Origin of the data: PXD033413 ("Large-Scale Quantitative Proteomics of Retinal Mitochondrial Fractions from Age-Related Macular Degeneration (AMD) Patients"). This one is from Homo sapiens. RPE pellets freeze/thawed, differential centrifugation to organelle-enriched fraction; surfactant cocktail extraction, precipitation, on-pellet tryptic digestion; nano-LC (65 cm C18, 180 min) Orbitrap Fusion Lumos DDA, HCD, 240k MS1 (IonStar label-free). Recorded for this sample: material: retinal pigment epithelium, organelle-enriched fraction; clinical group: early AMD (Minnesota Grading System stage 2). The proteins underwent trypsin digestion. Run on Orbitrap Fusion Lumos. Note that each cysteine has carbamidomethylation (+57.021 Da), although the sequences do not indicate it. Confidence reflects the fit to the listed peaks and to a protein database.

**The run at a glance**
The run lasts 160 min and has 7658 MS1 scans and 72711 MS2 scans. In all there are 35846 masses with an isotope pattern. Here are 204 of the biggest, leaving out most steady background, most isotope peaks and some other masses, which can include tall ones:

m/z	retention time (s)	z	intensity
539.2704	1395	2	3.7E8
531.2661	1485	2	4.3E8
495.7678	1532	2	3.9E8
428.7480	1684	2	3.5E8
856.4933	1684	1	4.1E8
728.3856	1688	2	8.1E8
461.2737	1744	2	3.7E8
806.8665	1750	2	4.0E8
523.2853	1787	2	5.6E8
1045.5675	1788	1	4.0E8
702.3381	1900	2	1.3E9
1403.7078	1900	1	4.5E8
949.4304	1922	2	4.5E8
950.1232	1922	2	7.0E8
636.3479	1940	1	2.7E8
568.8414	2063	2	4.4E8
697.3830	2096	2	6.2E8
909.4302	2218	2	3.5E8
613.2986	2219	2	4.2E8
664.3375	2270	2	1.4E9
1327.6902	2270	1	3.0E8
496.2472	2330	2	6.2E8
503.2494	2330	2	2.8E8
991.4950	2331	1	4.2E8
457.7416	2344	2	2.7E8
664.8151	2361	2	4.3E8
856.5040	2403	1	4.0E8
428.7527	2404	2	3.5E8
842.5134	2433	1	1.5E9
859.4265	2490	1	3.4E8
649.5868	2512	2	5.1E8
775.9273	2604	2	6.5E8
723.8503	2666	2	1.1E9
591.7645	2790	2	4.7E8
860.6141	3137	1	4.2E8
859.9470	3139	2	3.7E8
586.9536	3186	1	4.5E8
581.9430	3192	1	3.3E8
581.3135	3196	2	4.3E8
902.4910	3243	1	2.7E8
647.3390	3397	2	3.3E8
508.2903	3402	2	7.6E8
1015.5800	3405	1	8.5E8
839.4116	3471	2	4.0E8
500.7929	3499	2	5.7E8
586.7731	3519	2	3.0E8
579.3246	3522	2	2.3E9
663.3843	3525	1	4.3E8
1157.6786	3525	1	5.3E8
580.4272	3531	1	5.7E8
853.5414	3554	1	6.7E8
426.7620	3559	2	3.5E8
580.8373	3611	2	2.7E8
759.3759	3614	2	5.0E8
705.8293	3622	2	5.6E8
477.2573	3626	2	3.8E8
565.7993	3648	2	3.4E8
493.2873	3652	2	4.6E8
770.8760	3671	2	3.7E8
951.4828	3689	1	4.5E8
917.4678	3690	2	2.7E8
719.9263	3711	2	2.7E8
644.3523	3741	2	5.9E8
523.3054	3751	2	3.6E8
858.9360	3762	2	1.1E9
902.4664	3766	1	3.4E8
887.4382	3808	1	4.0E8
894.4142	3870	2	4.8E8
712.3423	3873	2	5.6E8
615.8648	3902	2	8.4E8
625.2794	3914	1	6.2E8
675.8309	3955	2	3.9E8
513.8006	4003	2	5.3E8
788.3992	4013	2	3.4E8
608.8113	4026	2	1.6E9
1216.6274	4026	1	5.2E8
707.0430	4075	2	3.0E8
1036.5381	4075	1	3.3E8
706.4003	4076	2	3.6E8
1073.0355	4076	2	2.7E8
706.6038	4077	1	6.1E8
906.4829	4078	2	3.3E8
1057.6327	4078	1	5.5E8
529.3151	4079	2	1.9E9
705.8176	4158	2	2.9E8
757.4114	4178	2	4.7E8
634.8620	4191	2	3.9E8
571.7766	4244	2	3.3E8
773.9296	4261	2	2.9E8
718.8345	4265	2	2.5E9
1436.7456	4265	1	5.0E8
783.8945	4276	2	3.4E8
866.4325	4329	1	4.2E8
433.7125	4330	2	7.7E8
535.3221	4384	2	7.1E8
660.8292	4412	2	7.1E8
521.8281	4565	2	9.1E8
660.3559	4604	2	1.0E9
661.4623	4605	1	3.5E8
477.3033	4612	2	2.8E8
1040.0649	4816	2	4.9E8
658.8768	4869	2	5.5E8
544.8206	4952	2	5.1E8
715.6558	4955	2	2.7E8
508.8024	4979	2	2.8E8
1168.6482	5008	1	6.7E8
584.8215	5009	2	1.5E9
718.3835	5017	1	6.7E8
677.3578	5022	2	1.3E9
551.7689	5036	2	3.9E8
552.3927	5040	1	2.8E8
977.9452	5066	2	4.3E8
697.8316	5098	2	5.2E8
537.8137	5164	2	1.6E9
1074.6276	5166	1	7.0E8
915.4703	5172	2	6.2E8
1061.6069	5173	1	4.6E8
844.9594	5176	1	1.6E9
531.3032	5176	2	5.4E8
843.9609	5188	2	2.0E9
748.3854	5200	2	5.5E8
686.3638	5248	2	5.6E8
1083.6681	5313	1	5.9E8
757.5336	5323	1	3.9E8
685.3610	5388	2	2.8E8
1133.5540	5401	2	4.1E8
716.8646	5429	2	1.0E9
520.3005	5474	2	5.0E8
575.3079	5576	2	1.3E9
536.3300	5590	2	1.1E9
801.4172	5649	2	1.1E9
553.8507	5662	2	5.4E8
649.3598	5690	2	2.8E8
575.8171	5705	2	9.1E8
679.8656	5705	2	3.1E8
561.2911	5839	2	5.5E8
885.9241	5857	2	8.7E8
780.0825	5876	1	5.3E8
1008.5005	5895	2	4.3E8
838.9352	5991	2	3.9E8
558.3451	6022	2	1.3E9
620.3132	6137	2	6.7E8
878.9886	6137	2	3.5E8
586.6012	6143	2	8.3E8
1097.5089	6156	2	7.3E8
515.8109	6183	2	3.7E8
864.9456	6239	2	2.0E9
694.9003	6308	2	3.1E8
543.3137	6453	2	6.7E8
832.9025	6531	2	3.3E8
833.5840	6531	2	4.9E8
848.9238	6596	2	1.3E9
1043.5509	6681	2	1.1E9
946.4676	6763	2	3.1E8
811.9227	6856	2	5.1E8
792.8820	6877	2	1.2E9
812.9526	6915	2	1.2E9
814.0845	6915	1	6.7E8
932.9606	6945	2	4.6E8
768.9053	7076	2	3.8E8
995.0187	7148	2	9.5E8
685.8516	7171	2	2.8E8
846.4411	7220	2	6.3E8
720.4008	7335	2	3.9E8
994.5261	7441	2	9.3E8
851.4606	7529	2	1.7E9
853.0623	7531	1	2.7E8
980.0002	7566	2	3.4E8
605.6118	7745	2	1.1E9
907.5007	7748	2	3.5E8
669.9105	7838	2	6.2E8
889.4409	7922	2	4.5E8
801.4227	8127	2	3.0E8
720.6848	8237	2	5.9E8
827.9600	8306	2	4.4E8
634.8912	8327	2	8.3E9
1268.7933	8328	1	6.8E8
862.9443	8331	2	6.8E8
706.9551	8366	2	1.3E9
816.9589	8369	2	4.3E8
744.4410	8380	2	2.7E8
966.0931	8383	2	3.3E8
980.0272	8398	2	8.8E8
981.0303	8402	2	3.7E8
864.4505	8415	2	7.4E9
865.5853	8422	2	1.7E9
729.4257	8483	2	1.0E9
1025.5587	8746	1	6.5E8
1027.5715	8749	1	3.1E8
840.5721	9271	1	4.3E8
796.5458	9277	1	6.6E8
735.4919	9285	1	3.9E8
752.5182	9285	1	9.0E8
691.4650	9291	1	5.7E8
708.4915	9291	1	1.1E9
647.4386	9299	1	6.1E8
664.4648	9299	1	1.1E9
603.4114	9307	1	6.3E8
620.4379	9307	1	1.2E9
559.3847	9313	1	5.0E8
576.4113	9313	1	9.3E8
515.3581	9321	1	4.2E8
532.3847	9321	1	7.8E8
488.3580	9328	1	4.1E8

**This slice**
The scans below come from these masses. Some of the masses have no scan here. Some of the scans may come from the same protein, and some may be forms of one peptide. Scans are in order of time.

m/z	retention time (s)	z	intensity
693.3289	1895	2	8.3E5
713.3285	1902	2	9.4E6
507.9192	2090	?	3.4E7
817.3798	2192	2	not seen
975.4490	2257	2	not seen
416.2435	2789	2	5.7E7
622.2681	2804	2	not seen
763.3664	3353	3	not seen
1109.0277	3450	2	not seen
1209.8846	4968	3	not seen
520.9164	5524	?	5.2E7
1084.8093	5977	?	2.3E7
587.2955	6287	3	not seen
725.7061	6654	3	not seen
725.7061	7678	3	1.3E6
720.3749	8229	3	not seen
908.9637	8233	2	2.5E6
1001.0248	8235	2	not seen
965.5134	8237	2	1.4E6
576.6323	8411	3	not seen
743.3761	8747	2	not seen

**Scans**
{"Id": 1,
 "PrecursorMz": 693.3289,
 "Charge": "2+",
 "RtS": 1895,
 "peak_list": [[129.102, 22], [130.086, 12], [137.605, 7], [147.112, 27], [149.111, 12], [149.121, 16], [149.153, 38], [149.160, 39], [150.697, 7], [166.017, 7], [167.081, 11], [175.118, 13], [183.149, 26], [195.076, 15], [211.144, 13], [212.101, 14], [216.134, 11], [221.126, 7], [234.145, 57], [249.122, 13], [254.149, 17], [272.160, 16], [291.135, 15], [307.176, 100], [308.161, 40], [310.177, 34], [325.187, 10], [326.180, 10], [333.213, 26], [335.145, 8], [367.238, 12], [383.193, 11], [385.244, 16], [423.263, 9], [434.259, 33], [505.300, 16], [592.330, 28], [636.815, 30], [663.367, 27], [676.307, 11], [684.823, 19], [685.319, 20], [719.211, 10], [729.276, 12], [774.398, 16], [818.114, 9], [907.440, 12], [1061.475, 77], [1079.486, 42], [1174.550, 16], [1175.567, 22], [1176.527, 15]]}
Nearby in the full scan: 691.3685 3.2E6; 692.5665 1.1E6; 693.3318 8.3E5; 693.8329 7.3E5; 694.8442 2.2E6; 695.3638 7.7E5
Best candidate: NPLGD[Dehydrated]DEASATVSK [moderate, 80%]
Peak annotations: {"y1-H2O": 129.10, "y1-NH3": 130.09, "y1": 147.11, "int PL-CO": 183.15, "b2-NH3": 195.08, "int PL": 211.14, "b2": 212.10, "y2-H2O": 216.13, "y2": 234.15, "int ATV-H2O": 254.15, "int ATV": 272.16, "b3-H2O": 307.18, "b3-NH3": 308.16, "b3": 325.19, "y3": 333.21, "y4": 434.26, "y5": 505.30, "y6": 592.33, "y7": 663.37, "precursor-NH3++": 684.82, "precursor-NH3++ isotope": 685.32, "y8-H2O": 774.40, "y9": 907.44, "y11": 1061.48, "y12": 1174.55}

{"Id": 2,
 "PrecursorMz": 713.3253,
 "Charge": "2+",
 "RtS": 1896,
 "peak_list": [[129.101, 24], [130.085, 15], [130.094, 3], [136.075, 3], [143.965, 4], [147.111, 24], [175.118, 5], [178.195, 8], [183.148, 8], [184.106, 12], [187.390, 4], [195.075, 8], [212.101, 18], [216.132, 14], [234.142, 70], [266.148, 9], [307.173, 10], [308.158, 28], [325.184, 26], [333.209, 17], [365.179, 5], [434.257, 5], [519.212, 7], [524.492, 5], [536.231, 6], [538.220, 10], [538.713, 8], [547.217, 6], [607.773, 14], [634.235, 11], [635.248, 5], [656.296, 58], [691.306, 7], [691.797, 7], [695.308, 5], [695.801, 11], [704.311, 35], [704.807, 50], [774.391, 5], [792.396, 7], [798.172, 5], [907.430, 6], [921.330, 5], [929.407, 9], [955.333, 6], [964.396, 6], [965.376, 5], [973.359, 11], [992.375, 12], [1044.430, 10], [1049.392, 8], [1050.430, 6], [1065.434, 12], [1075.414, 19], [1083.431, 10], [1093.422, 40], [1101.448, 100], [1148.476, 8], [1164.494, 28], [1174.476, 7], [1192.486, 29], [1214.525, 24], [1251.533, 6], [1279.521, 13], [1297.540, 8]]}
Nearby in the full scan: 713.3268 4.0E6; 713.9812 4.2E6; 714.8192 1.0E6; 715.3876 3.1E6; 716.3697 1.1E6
Best candidate: NPLGDDEASATVSK plus a sodium ion in place of a proton (+21.982 Da), site not determined [strong, 90%]
Peak annotations: {"y1-H2O": 129.10, "y1-NH3": 130.09, "y1": 147.11, "a2": 184.11, "b2-NH3": 195.08, "b2": 212.10, "y2-H2O": 216.13, "y2": 234.14, "b3-H2O": 307.17, "b3-NH3": 308.16, "b3": 325.18, "y3": 333.21, "b4-NH3": 365.18, "y4": 434.26, "b5": 519.21, "y12++": 607.77, "b6": 634.24, "y13++": 656.30, "precursor-H2O++": 704.31, "precursor-NH3++": 704.81, "y8-H2O": 774.39, "y8": 792.40, "y9": 907.43, "b9": 921.33, "b10": 992.38, "y10": 1044.43, "a11": 1065.43, "b11-H2O": 1075.41, "y11-H2O": 1083.43, "b11": 1093.42, "y11": 1101.45, "a12": 1164.49, "b12-H2O": 1174.48, "b12": 1192.49, "y12": 1214.53, "a13": 1251.53, "b13": 1279.52}

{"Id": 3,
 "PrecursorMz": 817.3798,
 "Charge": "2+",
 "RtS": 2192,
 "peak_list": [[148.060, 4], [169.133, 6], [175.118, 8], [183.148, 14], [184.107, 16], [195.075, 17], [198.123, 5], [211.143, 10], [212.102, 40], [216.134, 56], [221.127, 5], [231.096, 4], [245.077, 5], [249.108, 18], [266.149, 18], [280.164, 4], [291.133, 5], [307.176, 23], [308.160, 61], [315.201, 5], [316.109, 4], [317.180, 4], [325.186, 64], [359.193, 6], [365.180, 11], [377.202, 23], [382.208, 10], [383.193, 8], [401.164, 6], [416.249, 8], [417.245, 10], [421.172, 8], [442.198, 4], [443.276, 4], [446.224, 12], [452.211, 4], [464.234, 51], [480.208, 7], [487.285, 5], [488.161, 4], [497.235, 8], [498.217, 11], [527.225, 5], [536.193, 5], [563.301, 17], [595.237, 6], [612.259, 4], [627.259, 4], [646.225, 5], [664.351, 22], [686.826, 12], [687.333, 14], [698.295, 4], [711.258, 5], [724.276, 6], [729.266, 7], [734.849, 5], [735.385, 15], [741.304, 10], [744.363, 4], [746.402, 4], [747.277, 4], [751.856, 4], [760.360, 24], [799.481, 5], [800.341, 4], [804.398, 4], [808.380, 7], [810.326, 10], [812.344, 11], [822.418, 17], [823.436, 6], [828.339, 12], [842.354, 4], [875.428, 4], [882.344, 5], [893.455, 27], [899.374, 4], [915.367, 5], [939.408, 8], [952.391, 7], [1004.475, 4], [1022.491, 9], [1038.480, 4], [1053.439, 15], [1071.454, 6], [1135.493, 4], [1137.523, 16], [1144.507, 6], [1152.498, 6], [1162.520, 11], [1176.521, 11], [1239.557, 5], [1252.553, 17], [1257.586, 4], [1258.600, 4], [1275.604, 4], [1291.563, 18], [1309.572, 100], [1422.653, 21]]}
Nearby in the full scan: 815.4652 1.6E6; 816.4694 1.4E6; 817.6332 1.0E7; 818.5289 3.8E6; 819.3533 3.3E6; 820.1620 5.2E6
Compared with scan 2, this peptide measures about 208.11 Da heavier. Recurring here: that scan's b2 and b3. Moved by the same mass, divided by the ion's charge: that scan's y10 to 1252.55 (y12 here), y11 to 1309.57 (y13 here), y12 to 1422.65 (y14 here), y13++ to 760.36 (y15++ here).
Best candidate: NPLGDDEASATVSKTE [very strong, 99%]
Peak annotations: {"y1": 148.06, "int PL-CO": 183.15, "a2": 184.11, "b2-NH3": 195.08, "int SK-H2O": 198.12, "int PL": 211.14, "b2": 212.10, "int SK": 216.13, "y2-H2O": 231.10, "int DE": 245.08, "y2": 249.11, "b3-H2O": 307.18, "b3-NH3": 308.16, "int VSK": 315.20, "int SKT": 317.18, "b3": 325.19, "y3-H2O": 359.19, "b4-NH3": 365.18, "y3": 377.20, "b4": 382.21, "int PLGD": 383.19, "int LGDD": 401.16, "int TVSK": 416.25, "y4-H2O": 446.22, "y4": 464.23, "b5-NH3": 480.21, "b5": 497.24, "int PLGDD": 498.22, "y5": 563.30, "b6-NH3": 595.24, "b6": 612.26, "int PLGDDE": 627.26, "y6": 664.35, "b7-NH3": 724.28, "b15-H2O++": 734.85, "y7": 735.39, "b7": 741.30, "y15++": 760.36, "precursor-H2O++": 808.38, "b8": 812.34, "y8": 822.42, "b9-NH3": 882.34, "y9": 893.46, "b9": 899.37, "b10-H2O": 952.39, "y10": 1022.49, "b11-H2O": 1053.44, "b11": 1071.45, "y11": 1137.52, "b13-H2O": 1239.56, "y12": 1252.55, "y13-H2O": 1291.56, "y13": 1309.57, "y14": 1422.65}

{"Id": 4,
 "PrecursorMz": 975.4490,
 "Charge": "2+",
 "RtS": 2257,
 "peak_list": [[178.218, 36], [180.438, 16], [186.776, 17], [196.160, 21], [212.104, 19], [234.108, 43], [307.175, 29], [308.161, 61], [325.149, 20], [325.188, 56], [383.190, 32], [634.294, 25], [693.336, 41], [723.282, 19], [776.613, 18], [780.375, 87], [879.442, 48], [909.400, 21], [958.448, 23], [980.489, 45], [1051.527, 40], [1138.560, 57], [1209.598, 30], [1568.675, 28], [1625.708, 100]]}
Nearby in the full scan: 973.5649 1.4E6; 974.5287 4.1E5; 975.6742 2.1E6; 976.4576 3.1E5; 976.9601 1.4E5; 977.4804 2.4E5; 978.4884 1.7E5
Relative to scan 3, the neutral mass is about 316.14 Da heavier. The peaks in common include scan 3's b2 and b3. Shifted by that mass: that scan's y3 to 693.34 (y6 here), y4 to 780.38 (y7 here), y5 to 879.44 (y8 here), y6 to 980.49 (y9 here), y7 to 1051.53 (y10 here).
Best candidate: NPLGDDEASATVSKTETSQ [very strong, 99%]
Peak annotations: {"b2": 212.10, "y2": 234.11, "b3-H2O": 307.18, "b3-NH3": 308.16, "b3": 325.19, "int PLGD": 383.19, "y6": 693.34, "y7": 780.38, "y8": 879.44, "y9": 980.49, "y10": 1051.53, "y11": 1138.56, "y12": 1209.60, "y15": 1568.68, "y16": 1625.71}

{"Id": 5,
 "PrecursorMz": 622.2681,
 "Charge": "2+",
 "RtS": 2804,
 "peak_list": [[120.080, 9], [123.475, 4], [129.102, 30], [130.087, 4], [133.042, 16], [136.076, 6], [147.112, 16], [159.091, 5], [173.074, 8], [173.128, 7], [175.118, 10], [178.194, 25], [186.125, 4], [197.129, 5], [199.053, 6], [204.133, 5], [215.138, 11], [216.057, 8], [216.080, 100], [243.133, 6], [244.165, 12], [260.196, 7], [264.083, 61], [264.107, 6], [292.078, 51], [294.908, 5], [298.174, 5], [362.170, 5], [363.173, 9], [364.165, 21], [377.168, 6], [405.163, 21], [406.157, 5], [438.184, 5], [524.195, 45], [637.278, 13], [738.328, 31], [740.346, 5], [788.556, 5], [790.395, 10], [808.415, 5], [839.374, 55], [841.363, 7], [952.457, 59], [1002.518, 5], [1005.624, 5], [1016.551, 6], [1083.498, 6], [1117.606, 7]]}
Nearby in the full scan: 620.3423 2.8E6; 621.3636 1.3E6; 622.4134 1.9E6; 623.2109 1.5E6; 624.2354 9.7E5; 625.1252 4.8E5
Best candidate: CMLTTICCGK [very strong, 99%]
Peak annotations: {"y1-H2O": 129.10, "y1-NH3": 130.09, "a1": 133.04, "y1": 147.11, "y2-H2O": 186.13, "int LT-H2O": 197.13, "y2": 204.13, "int LT": 215.14, "a2": 264.08, "b2": 292.08, "y3": 364.17, "a3": 377.17, "b3": 405.16, "y4": 524.20, "y5": 637.28, "y6": 738.33, "y7": 839.37, "y8": 952.46, "y9": 1083.50}

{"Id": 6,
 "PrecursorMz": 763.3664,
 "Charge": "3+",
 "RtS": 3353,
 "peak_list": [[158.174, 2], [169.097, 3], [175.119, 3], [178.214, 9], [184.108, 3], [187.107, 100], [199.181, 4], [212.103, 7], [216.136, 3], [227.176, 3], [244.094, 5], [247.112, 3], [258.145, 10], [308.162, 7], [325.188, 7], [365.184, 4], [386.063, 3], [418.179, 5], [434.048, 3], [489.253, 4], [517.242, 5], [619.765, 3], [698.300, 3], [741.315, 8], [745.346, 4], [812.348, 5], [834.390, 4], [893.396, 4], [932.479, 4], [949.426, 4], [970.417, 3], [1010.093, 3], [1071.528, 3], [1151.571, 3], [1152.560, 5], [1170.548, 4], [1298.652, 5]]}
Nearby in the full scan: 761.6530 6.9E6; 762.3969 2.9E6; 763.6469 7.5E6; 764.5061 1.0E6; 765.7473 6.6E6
Compared with scan 3, this peptide measures about 654.33 Da heavier. Recurring here: that scan's b2, b3, b7 and b8.
Best candidate: NPLGDDEASATVSKTETSQVAPA [strong, 90%]
Peak annotations: {"y2-H2O": 169.10, "a2": 184.11, "y2": 187.11, "b2": 212.10, "int SK": 216.14, "y3": 258.15, "b3-NH3": 308.16, "b3": 325.19, "b4-NH3": 365.18, "b7": 741.32, "b8": 812.35, "b18-H2O++": 893.40, "b10": 970.42, "b12": 1170.55}

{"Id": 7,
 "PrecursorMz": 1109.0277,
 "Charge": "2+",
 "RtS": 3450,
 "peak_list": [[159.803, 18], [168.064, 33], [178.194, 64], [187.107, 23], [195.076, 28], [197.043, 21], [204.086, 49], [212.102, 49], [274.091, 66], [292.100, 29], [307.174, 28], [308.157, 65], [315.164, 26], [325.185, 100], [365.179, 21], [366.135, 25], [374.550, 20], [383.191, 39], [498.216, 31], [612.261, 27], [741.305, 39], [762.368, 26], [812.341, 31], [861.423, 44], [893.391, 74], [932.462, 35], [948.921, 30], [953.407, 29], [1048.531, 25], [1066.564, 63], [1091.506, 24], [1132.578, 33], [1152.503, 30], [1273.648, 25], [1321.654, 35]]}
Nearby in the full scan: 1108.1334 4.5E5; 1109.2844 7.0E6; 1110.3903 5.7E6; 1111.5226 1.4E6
Compared with scan 6, this peptide measures about 71.04 Da lighter. Shared peaks include scan 6's b2, b3, b7 and b8. Shifted by that mass: that scan's y3 to 187.11 (y2 here).
Best candidate: NPLGDDEASATVSKTETSQVAP [strong, 90%]
Peak annotations: {"y2": 187.11, "b2-NH3": 195.08, "b2": 212.10, "b3-H2O": 307.17, "b3-NH3": 308.16, "int SQV": 315.16, "b3": 325.19, "b4-NH3": 365.18, "int PLGD": 383.19, "int PLGDD": 498.22, "b6": 612.26, "b7": 741.31, "b8": 812.34, "b12-H2O": 1152.50}

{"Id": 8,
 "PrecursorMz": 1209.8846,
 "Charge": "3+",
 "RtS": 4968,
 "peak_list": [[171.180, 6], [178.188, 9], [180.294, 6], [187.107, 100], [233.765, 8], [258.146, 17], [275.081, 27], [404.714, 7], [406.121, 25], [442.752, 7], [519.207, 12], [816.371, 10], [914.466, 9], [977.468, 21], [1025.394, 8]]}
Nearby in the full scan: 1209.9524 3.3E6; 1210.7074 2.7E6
Best candidate: NCMLTTICCGKNPLGDDEASATVSKTETSQVAPA as its M+1 isotope [weak, 60%]
Peak annotations: {"y2": 187.11, "y3": 258.15, "b2": 275.08, "b3": 406.12, "b4": 519.21, "b7-H2O": 816.37}

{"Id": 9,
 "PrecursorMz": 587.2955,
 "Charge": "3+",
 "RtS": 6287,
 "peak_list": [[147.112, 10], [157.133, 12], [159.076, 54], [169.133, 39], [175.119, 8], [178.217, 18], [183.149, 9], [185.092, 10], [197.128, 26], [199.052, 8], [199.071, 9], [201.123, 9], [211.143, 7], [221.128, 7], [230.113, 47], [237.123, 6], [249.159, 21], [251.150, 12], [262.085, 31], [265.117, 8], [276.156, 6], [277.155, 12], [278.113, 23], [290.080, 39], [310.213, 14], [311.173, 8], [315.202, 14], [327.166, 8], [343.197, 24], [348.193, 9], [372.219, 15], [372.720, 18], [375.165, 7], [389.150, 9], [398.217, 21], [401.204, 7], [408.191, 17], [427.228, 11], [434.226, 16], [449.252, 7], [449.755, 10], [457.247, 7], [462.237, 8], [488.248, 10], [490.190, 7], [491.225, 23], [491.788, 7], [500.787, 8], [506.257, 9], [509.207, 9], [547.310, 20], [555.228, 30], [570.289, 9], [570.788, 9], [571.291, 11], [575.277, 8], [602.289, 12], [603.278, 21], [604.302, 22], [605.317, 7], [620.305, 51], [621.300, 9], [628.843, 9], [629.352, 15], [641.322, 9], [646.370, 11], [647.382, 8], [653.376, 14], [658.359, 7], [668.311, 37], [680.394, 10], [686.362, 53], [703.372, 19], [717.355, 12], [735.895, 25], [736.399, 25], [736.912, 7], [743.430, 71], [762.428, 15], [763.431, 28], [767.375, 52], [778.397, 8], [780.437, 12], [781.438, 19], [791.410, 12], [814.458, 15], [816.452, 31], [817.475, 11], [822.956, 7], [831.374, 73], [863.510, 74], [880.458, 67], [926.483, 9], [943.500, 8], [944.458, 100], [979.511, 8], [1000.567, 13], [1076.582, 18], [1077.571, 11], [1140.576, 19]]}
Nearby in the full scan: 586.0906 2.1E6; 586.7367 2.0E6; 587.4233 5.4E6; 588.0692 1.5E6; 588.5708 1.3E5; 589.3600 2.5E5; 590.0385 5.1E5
Best candidate: SAAIYNPVIYIM[Oxidation]M[Oxidation]NK [very strong, 99%]
Peak annotations: {"y1": 147.11, "b2": 159.08, "b3": 230.11, "y4++": 278.11, "int PVI": 310.21, "int NPV": 311.17, "a4": 315.20, "b4": 343.20, "int AIY": 348.19, "int YNP": 375.17, "y3": 408.19, "int AIYN": 462.24, "b5-H2O": 488.25, "y4-CH4SO": 491.23, "b5": 506.26, "y4": 555.23, "y9++": 570.79, "y9++ isotope": 571.29, "b6-H2O": 602.29, "b6-NH3": 603.28, "b6": 620.31, "y5": 668.31, "b7": 717.36, "y6-CH4SO": 767.38, "y6": 831.37, "y7-CH4SO": 880.46, "y7": 944.46, "y9-CH4SO": 1076.58, "y9": 1140.58}
Probable co-eluting peptide: IHFPLATYAPVISAEK (3+, m/z 586.32): b2 251.15, y2 276.16, b3 398.22, y4 434.23, y5 547.31, y7 743.43, b7 780.44, b8 943.50

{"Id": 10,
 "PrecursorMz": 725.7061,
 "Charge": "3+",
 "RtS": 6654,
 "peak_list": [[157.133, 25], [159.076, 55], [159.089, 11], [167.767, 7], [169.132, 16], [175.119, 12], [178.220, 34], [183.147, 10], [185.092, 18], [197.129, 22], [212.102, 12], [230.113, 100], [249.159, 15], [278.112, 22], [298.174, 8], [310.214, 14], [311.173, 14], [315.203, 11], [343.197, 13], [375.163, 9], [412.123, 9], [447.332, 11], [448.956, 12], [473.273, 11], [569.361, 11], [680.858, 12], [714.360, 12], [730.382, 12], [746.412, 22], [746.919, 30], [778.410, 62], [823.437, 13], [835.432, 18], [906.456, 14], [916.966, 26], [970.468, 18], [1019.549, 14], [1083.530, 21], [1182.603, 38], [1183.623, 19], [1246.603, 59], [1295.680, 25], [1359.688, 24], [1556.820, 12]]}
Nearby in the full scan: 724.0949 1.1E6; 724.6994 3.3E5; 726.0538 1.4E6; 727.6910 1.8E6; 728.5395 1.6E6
Compared with scan 9, this peptide measures about 415.23 Da heavier. The peaks in common include scan 9's b2, b3 and b4. Shifted by that mass, divided by the ion's charge: scan 9's y4 to 970.47 (y7 here), y5 to 1083.53 (y8 here), y6 to 1246.60 (y9 here), y7 to 1359.69 (y10 here), y9++ to 778.41 (y12++ here).
Best candidate: SAAIYNPVIYIM[Oxidation]MNKQFR [moderate, 80%]; SAAIYNPVIYIMM[Oxidation]NKQFR [very weak, 15%]
Localization is not certain.
Peak annotations (top candidate): {"b2": 159.08, "int PV-CO": 169.13, "y1": 175.12, "int PV": 197.13, "b3-H2O": 212.10, "b3": 230.11, "int YN": 278.11, "int PVI": 310.21, "int NPV": 311.17, "a4": 315.20, "b4": 343.20, "int YNP": 375.16, "int PVIY": 473.27, "y12-CH4SO++": 746.41, "y12-CH4SO++ isotope": 746.92, "y12++": 778.41, "y13++": 835.43, "y7-CH4SO": 906.46, "y14++": 916.97, "y7": 970.47, "y8-CH4SO": 1019.55, "y8": 1083.53, "y9-CH4SO": 1182.60, "y9": 1246.60, "y10": 1359.69}

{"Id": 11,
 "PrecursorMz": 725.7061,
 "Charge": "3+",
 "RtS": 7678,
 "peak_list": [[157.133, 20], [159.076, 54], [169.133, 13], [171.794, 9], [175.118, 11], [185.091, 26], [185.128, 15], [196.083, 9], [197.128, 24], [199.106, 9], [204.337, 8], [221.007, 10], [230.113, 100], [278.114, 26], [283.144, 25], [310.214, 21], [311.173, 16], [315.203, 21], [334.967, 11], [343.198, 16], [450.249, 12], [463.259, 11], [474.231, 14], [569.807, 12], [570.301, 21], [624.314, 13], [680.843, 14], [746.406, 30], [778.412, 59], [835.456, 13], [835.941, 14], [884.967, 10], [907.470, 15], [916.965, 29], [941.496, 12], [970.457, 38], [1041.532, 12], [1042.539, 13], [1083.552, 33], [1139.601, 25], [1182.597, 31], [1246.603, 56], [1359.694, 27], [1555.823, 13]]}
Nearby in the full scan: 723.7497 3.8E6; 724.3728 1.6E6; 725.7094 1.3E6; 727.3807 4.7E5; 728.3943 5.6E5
Relative to scan 9, the neutral mass is about 415.23 Da heavier. Recurring here: scan 9's b2, b3 and b4. Shifted by that mass: scan 9's y4 to 970.46 (y7 here), y5 to 1083.55 (y8 here), y6 to 1246.60 (y9 here), y7 to 1359.69 (y10 here), y9 to 1555.82 (y12 here).
Best candidate: SAAIYNPVIYIMM[Oxidation]NKQFR [moderate, 70%]; SAAIYNPVIYIM[Oxidation]MNKQFR [very weak, 25%]
Localization is not certain.
Peak annotations (top candidate): {"int AI-CO": 157.13, "b2": 159.08, "int PV-CO": 169.13, "y1": 175.12, "int AI": 185.13, "int PV": 197.13, "b3": 230.11, "int YN": 278.11, "int PVI": 310.21, "int NPV": 311.17, "a4": 315.20, "b4": 343.20, "y3": 450.25, "y12++": 778.41, "y14-CH4SO++": 884.97, "y14++": 916.97, "y7": 970.46, "y8": 1083.55, "y9": 1246.60, "y10": 1359.69, "y12": 1555.82}

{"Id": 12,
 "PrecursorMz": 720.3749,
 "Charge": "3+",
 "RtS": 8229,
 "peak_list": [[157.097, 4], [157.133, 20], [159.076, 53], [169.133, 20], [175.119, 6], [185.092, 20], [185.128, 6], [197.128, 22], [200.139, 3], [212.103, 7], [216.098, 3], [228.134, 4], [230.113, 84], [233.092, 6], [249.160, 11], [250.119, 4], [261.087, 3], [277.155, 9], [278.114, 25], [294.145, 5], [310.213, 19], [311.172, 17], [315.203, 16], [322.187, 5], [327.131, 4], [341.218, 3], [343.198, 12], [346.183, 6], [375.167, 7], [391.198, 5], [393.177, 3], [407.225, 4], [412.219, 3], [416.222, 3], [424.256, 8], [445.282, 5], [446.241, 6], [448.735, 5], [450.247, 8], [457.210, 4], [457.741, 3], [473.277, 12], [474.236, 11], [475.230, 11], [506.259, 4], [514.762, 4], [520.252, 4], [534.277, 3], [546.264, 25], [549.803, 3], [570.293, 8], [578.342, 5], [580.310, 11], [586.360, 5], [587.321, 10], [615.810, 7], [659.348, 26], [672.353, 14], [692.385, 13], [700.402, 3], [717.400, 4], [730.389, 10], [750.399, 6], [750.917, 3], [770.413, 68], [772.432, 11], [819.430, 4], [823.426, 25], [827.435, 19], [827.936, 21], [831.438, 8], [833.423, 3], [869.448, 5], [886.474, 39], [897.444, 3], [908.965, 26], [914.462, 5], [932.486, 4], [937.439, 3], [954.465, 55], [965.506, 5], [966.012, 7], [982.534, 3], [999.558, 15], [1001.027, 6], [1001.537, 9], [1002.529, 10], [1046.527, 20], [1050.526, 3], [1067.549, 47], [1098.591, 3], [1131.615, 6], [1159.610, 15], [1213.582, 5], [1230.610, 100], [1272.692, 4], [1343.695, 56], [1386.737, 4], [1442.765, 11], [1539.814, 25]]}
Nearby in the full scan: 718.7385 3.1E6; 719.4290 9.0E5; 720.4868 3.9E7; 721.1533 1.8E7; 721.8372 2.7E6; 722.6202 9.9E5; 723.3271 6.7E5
Against scan 9, the neutral mass is about 399.24 Da heavier. The peaks in common include that scan's b2, b3, b4 and b5. Shifted by that mass: scan 9's y4 to 954.47 (y7 here), y5 to 1067.55 (y8 here), y6 to 1230.61 (y9 here), y7 to 1343.70 (y10 here), y9 to 1539.81 (y12 here).
Best candidate: SAAIYNPVIYIMMNKQFR [very strong, 99%]
Peak annotations: {"int AI-CO": 157.13, "b2": 159.08, "int PV-CO": 169.13, "y1": 175.12, "int AI": 185.13, "int PV": 197.13, "b3-H2O": 212.10, "b3": 230.11, "int IY-CO": 249.16, "int YN-CO": 250.12, "int IY": 277.16, "int YN": 278.11, "int PVI": 310.21, "int NPV": 311.17, "a4": 315.20, "y2": 322.19, "b4": 343.20, "int YNP": 375.17, "int IYN": 391.20, "y6++": 412.22, "int NPVI": 424.26, "y3": 450.25, "int PVIY": 473.28, "int YNPV": 474.24, "b5": 506.26, "y8++": 534.28, "y4": 578.34, "int PVIYI": 586.36, "y9++": 615.81, "y10++": 672.35, "y5": 692.39, "int PVIYIM": 717.40, "y12++": 770.41, "y6": 823.43, "y13++": 827.44, "y13++ isotope": 827.94, "y14++": 908.97, "y7-NH3": 937.44, "y7": 954.47, "y15++": 965.51, "y15++ isotope": 966.01, "y16++": 1001.03, "y8-NH3": 1050.53, "y8": 1067.55, "y9-NH3": 1213.58, "y9": 1230.61, "y10": 1343.70, "y11": 1442.77, "y12": 1539.81}

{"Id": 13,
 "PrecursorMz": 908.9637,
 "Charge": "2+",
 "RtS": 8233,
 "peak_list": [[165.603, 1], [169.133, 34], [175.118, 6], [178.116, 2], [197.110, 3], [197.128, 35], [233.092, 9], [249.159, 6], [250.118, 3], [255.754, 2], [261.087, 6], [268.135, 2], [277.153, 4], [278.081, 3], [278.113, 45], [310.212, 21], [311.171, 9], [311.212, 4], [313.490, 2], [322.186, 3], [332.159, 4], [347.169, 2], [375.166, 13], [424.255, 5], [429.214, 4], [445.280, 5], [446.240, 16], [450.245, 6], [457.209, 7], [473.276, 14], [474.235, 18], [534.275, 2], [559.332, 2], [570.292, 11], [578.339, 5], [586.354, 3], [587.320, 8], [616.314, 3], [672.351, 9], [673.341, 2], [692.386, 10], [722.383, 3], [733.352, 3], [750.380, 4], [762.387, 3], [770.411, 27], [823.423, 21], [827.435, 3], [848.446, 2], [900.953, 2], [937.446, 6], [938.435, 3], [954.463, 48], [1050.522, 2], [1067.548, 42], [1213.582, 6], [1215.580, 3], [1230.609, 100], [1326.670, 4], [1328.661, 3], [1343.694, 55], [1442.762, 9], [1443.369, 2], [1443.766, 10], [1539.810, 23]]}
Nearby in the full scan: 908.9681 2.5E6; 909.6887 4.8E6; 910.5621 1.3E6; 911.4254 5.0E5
Compared with scan 12, the neutral mass is about 342.19 Da lighter. The peaks in common include that scan's y8++, y9, y10, y10++, y11, y12, y12++ and y13++.
Best candidate: YNPVIYIMMNKQFR [very strong, 99%]
Peak annotations: {"int PV-CO": 169.13, "y1": 175.12, "int PV": 197.13, "int IY-CO": 249.16, "a2": 250.12, "b2-NH3": 261.09, "int IY": 277.15, "b2": 278.11, "int PVI": 310.21, "int NPV": 311.17, "y2": 322.19, "a3": 347.17, "b3": 375.17, "int NPVI": 424.26, "a4": 446.24, "y3": 450.25, "b4-NH3": 457.21, "int PVIY": 473.28, "b4": 474.24, "y8++": 534.28, "b5-NH3": 570.29, "y4": 578.34, "b5": 587.32, "y10++": 672.35, "y5": 692.39, "a6": 722.38, "b6-NH3": 733.35, "b6": 750.38, "y12++": 770.41, "y6": 823.42, "y13++": 827.44, "y7-NH3": 937.45, "y7": 954.46, "y8-NH3": 1050.52, "y8": 1067.55, "y9-NH3": 1213.58, "y9": 1230.61, "y10-NH3": 1326.67, "y10": 1343.69, "y11": 1442.76, "y11 isotope": 1443.77, "y12": 1539.81}

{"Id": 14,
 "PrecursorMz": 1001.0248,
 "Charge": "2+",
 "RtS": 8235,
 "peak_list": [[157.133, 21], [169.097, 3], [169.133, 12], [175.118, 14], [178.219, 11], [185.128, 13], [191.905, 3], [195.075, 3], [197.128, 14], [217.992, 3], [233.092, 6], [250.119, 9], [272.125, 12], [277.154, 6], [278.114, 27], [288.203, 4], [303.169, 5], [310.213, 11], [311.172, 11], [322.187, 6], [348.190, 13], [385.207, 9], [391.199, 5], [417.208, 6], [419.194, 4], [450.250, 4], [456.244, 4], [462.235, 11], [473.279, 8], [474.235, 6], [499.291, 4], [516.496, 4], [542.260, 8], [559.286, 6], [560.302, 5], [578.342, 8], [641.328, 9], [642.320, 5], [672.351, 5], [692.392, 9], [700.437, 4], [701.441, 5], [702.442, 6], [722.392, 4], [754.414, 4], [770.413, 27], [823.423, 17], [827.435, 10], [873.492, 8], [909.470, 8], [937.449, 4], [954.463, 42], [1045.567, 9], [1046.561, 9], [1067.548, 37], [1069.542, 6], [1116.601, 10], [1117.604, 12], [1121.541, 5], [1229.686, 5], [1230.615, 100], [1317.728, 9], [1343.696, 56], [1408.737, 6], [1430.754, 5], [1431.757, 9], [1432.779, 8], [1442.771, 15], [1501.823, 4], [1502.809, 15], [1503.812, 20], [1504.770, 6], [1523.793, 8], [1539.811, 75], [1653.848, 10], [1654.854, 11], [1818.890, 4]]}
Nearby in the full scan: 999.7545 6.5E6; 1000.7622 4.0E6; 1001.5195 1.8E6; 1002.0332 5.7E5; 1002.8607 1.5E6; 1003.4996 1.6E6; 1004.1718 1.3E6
Relative to scan 12, the neutral mass is about 158.07 Da lighter. Shared peaks include scan 12's y8, y9, y10, y10++, y11, y12, y12++ and y13++. Moved by the same mass: that scan's b4 to 185.13 (b2 here), b5 to 348.19 (b3 here).
Best candidate: AIYNPVIYIMMNKQFR [very strong, 99%]
Peak annotations: {"a2": 157.13, "int PV-CO": 169.13, "y1": 175.12, "b2": 185.13, "int PV": 197.13, "int YN-CO": 250.12, "int IY": 277.15, "int YN": 278.11, "int PVI": 310.21, "int NPV": 311.17, "y2": 322.19, "b3": 348.19, "int IYN": 391.20, "y3": 450.25, "b4": 462.24, "int PVIY": 473.28, "int YNPV": 474.24, "b5-NH3": 542.26, "b5": 559.29, "y4": 578.34, "b6-NH3": 641.33, "y10++": 672.35, "y5": 692.39, "b7-NH3": 754.41, "y12++": 770.41, "y6": 823.42, "y13++": 827.44, "y7-NH3": 937.45, "y7": 954.46, "y8": 1067.55, "y9": 1230.62, "y10": 1343.70, "y11": 1442.77, "y12": 1539.81, "y13": 1653.85, "y13 isotope": 1654.85}

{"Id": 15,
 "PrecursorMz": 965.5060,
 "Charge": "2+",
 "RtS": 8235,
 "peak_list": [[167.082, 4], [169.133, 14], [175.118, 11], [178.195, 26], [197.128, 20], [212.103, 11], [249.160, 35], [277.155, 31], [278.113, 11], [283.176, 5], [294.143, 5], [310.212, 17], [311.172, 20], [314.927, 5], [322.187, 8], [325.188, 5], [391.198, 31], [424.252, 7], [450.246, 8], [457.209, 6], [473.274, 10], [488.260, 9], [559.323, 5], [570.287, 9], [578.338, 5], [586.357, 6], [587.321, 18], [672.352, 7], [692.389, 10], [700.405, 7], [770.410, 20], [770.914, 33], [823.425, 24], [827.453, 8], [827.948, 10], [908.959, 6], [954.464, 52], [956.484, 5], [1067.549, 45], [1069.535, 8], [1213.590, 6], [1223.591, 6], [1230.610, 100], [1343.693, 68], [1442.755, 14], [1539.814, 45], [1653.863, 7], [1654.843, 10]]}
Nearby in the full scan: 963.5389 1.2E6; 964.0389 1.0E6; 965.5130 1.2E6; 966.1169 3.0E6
Compared with scan 14, this peptide measures about 71.04 Da lighter. Shared peaks include that scan's y8, y9, y10, y10++, y11, y12, y12++ and y13. Moved by the same mass: that scan's b3 to 277.16 (b2 here), b4 to 391.20 (b3 here).
Best candidate: IYNPVIYIMMNKQFR [very strong, 99%]
Peak annotations: {"int PV-CO": 169.13, "y1": 175.12, "int PV": 197.13, "int NP": 212.10, "a2": 249.16, "b2": 277.16, "int YN": 278.11, "int PVI": 310.21, "int NPV": 311.17, "y2": 322.19, "b3": 391.20, "int NPVI": 424.25, "y3": 450.25, "int PVIY": 473.27, "a5": 559.32, "b5-NH3": 570.29, "y4": 578.34, "int PVIYI": 586.36, "b5": 587.32, "y10++": 672.35, "y5": 692.39, "b6": 700.41, "y12++": 770.41, "y12++ isotope": 770.91, "y6": 823.43, "y14++": 908.96, "y7": 954.46, "y8": 1067.55, "y9-NH3": 1213.59, "y9": 1230.61, "y10": 1343.69, "y11": 1442.76, "y12": 1539.81, "y13": 1653.86}

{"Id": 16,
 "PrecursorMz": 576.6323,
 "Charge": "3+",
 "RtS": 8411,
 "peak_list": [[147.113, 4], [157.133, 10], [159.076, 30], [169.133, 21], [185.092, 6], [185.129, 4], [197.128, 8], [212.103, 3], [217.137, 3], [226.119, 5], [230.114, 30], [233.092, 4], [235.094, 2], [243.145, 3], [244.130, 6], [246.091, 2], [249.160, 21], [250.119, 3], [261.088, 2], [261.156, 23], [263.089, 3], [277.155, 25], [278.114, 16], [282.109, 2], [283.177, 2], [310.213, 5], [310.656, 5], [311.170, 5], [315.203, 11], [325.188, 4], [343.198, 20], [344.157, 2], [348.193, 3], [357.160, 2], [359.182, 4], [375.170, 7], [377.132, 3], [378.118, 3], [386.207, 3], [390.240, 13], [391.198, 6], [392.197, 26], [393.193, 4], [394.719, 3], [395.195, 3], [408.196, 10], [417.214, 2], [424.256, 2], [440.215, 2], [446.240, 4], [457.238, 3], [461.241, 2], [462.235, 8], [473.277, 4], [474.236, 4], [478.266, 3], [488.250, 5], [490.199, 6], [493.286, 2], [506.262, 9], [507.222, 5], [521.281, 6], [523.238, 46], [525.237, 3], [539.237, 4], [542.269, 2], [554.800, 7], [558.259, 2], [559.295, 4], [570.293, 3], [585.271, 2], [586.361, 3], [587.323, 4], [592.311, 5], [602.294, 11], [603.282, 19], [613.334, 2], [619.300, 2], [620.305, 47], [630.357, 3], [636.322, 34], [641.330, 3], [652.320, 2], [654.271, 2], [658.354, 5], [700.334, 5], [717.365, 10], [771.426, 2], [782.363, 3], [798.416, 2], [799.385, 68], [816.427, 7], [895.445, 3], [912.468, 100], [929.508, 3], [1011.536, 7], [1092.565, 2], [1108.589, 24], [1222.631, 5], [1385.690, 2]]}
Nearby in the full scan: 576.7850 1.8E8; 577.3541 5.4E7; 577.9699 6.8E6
Relative to scan 9, the neutral mass is about 31.99 Da lighter. Recurring here: that scan's b2, b3, b4, b5, b6 and y1. Moved by the same mass: scan 9's y4 to 523.24, y5 to 636.32, y6 to 799.39, y7 to 912.47, y9 to 1108.59.
Best candidate: SAAIYNPVIYIMMNK [very strong, 99%]
Peak annotations: {"y1": 147.11, "int AI-CO": 157.13, "b2": 159.08, "int PV-CO": 169.13, "int AI": 185.13, "int PV": 197.13, "b3-H2O": 212.10, "b3": 230.11, "int MM-CO": 235.09, "y2-H2O": 243.15, "y2-NH3": 244.13, "int MN": 246.09, "int IY-CO": 249.16, "int YN-CO": 250.12, "y2": 261.16, "int MM": 263.09, "int IY": 277.16, "int YN": 278.11, "int PVI": 310.21, "int NPV": 311.17, "a4": 315.20, "b4-H2O": 325.19, "b4": 343.20, "int AIY": 348.19, "y3-NH3": 375.17, "int MMN": 377.13, "int IYI": 390.24, "int IYN": 391.20, "y3": 392.20, "int YIM": 408.20, "int NPVI": 424.26, "int AIYN": 462.24, "int PVIY": 473.28, "int YNPV": 474.24, "a5": 478.27, "b5-H2O": 488.25, "b5": 506.26, "int IYIM": 521.28, "y4": 523.24, "int YIMM": 539.24, "y9++": 554.80, "int PVIYI": 586.36, "a6": 592.31, "b6-H2O": 602.29, "b6-NH3": 603.28, "y5-NH3": 619.30, "b6": 620.31, "y5": 636.32, "b7-NH3": 700.33, "y6-NH3": 782.36, "b8-H2O": 798.42, "y6": 799.39, "b8": 816.43, "y7-NH3": 895.45, "y7": 912.47, "b9": 929.51, "y8": 1011.54, "b10": 1092.57, "y9": 1108.59, "y10": 1222.63, "y11": 1385.69}

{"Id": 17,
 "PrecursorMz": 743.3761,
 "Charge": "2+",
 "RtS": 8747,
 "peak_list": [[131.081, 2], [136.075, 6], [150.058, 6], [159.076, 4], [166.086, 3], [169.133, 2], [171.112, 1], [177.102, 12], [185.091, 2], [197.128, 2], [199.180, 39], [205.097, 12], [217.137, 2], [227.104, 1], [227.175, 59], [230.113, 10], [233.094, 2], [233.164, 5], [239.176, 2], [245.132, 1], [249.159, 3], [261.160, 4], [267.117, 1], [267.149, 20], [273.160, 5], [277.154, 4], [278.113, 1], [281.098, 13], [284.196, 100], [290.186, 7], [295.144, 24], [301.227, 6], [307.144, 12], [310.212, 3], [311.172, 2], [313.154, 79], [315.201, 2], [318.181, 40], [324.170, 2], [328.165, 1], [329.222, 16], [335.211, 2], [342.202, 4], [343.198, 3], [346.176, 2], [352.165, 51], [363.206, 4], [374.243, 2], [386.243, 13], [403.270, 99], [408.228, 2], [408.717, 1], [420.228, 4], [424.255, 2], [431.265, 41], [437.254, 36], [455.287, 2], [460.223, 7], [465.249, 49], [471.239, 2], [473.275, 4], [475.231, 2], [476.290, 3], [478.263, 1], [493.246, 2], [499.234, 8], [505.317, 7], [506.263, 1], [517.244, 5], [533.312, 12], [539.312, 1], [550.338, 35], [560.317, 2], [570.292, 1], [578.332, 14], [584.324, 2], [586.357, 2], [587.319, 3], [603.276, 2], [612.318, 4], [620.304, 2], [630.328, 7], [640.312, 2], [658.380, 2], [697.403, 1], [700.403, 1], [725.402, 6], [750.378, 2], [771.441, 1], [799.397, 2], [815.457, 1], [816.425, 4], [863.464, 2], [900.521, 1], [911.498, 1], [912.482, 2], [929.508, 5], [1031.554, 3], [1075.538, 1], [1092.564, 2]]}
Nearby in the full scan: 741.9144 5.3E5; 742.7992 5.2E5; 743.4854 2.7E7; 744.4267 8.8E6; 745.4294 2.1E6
Compared with scan 16, the neutral mass is about 242.14 Da lighter. The peaks in common include scan 16's b2, b3, b4, b5, b6, b8, b9 and b10. Shifted by that mass: scan 16's y3 to 150.06 (y1 here), y4 to 281.10 (y2 here).
Best candidate: SAAIYNPVIYIMM [strong, 90%]
Peak annotations: {"a2": 131.08, "Imm-Y": 136.08, "y1": 150.06, "b2": 159.08, "b3": 230.11, "y2": 281.10, "a4": 315.20, "b4": 343.20, "a5": 478.26, "b5": 506.26, "b6-NH3": 603.28, "b6": 620.30, "b8-NH3": 799.40, "b8": 816.43, "b9-H2O": 911.50, "b9-NH3": 912.48, "b9": 929.51, "b10-NH3": 1075.54, "b10": 1092.56}

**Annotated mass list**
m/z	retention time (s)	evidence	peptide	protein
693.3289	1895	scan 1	NPLGD[Dehydrated]DEASATVSK (uncertain)	RHO, if the peptide is right
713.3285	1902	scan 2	NPLGDDEASATVSK, carrying a sodium ion in place of a proton (+21.982 Da) at an undetermined site	RHO
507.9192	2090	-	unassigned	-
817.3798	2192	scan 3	NPLGDDEASATVSKTE	RHO
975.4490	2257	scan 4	NPLGDDEASATVSKTETSQ	RHO
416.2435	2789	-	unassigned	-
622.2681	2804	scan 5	CMLTTICCGK	RHO
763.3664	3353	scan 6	NPLGDDEASATVSKTETSQVAPA	RHO
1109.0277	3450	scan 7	NPLGDDEASATVSKTETSQVAP	RHO
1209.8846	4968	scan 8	NCMLTTICCGKNPLGDDEASATVSKTETSQVAPA as its M+1 isotope (uncertain)	RHO, if the peptide is right
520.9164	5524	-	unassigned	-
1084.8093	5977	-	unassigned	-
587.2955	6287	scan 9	SAAIYNPVIYIM[Oxidation]M[Oxidation]NK	RHO
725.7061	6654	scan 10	SAAIYNPVIYIM[Oxidation]MNKQFR (site uncertain)	RHO
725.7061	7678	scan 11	SAAIYNPVIYIMM[Oxidation]NKQFR (site uncertain)	RHO
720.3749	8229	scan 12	SAAIYNPVIYIMMNKQFR	RHO
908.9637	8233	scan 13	YNPVIYIMMNKQFR	RHO
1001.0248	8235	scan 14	AIYNPVIYIMMNKQFR	RHO
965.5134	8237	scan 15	IYNPVIYIMMNKQFR	RHO
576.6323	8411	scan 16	SAAIYNPVIYIMMNK	RHO
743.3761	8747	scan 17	SAAIYNPVIYIMM	RHO

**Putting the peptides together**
- Scans 2, 3, 4, 5, 6, 7, 9, 10, 11, 12, 13, 14, 15, 16 and 17: 12 peptides of Rhodopsin (RHO, P08100). These scans cover residues 297-314 and 316-348 of its 348 residues. Scans 1 and 8 may belong here too.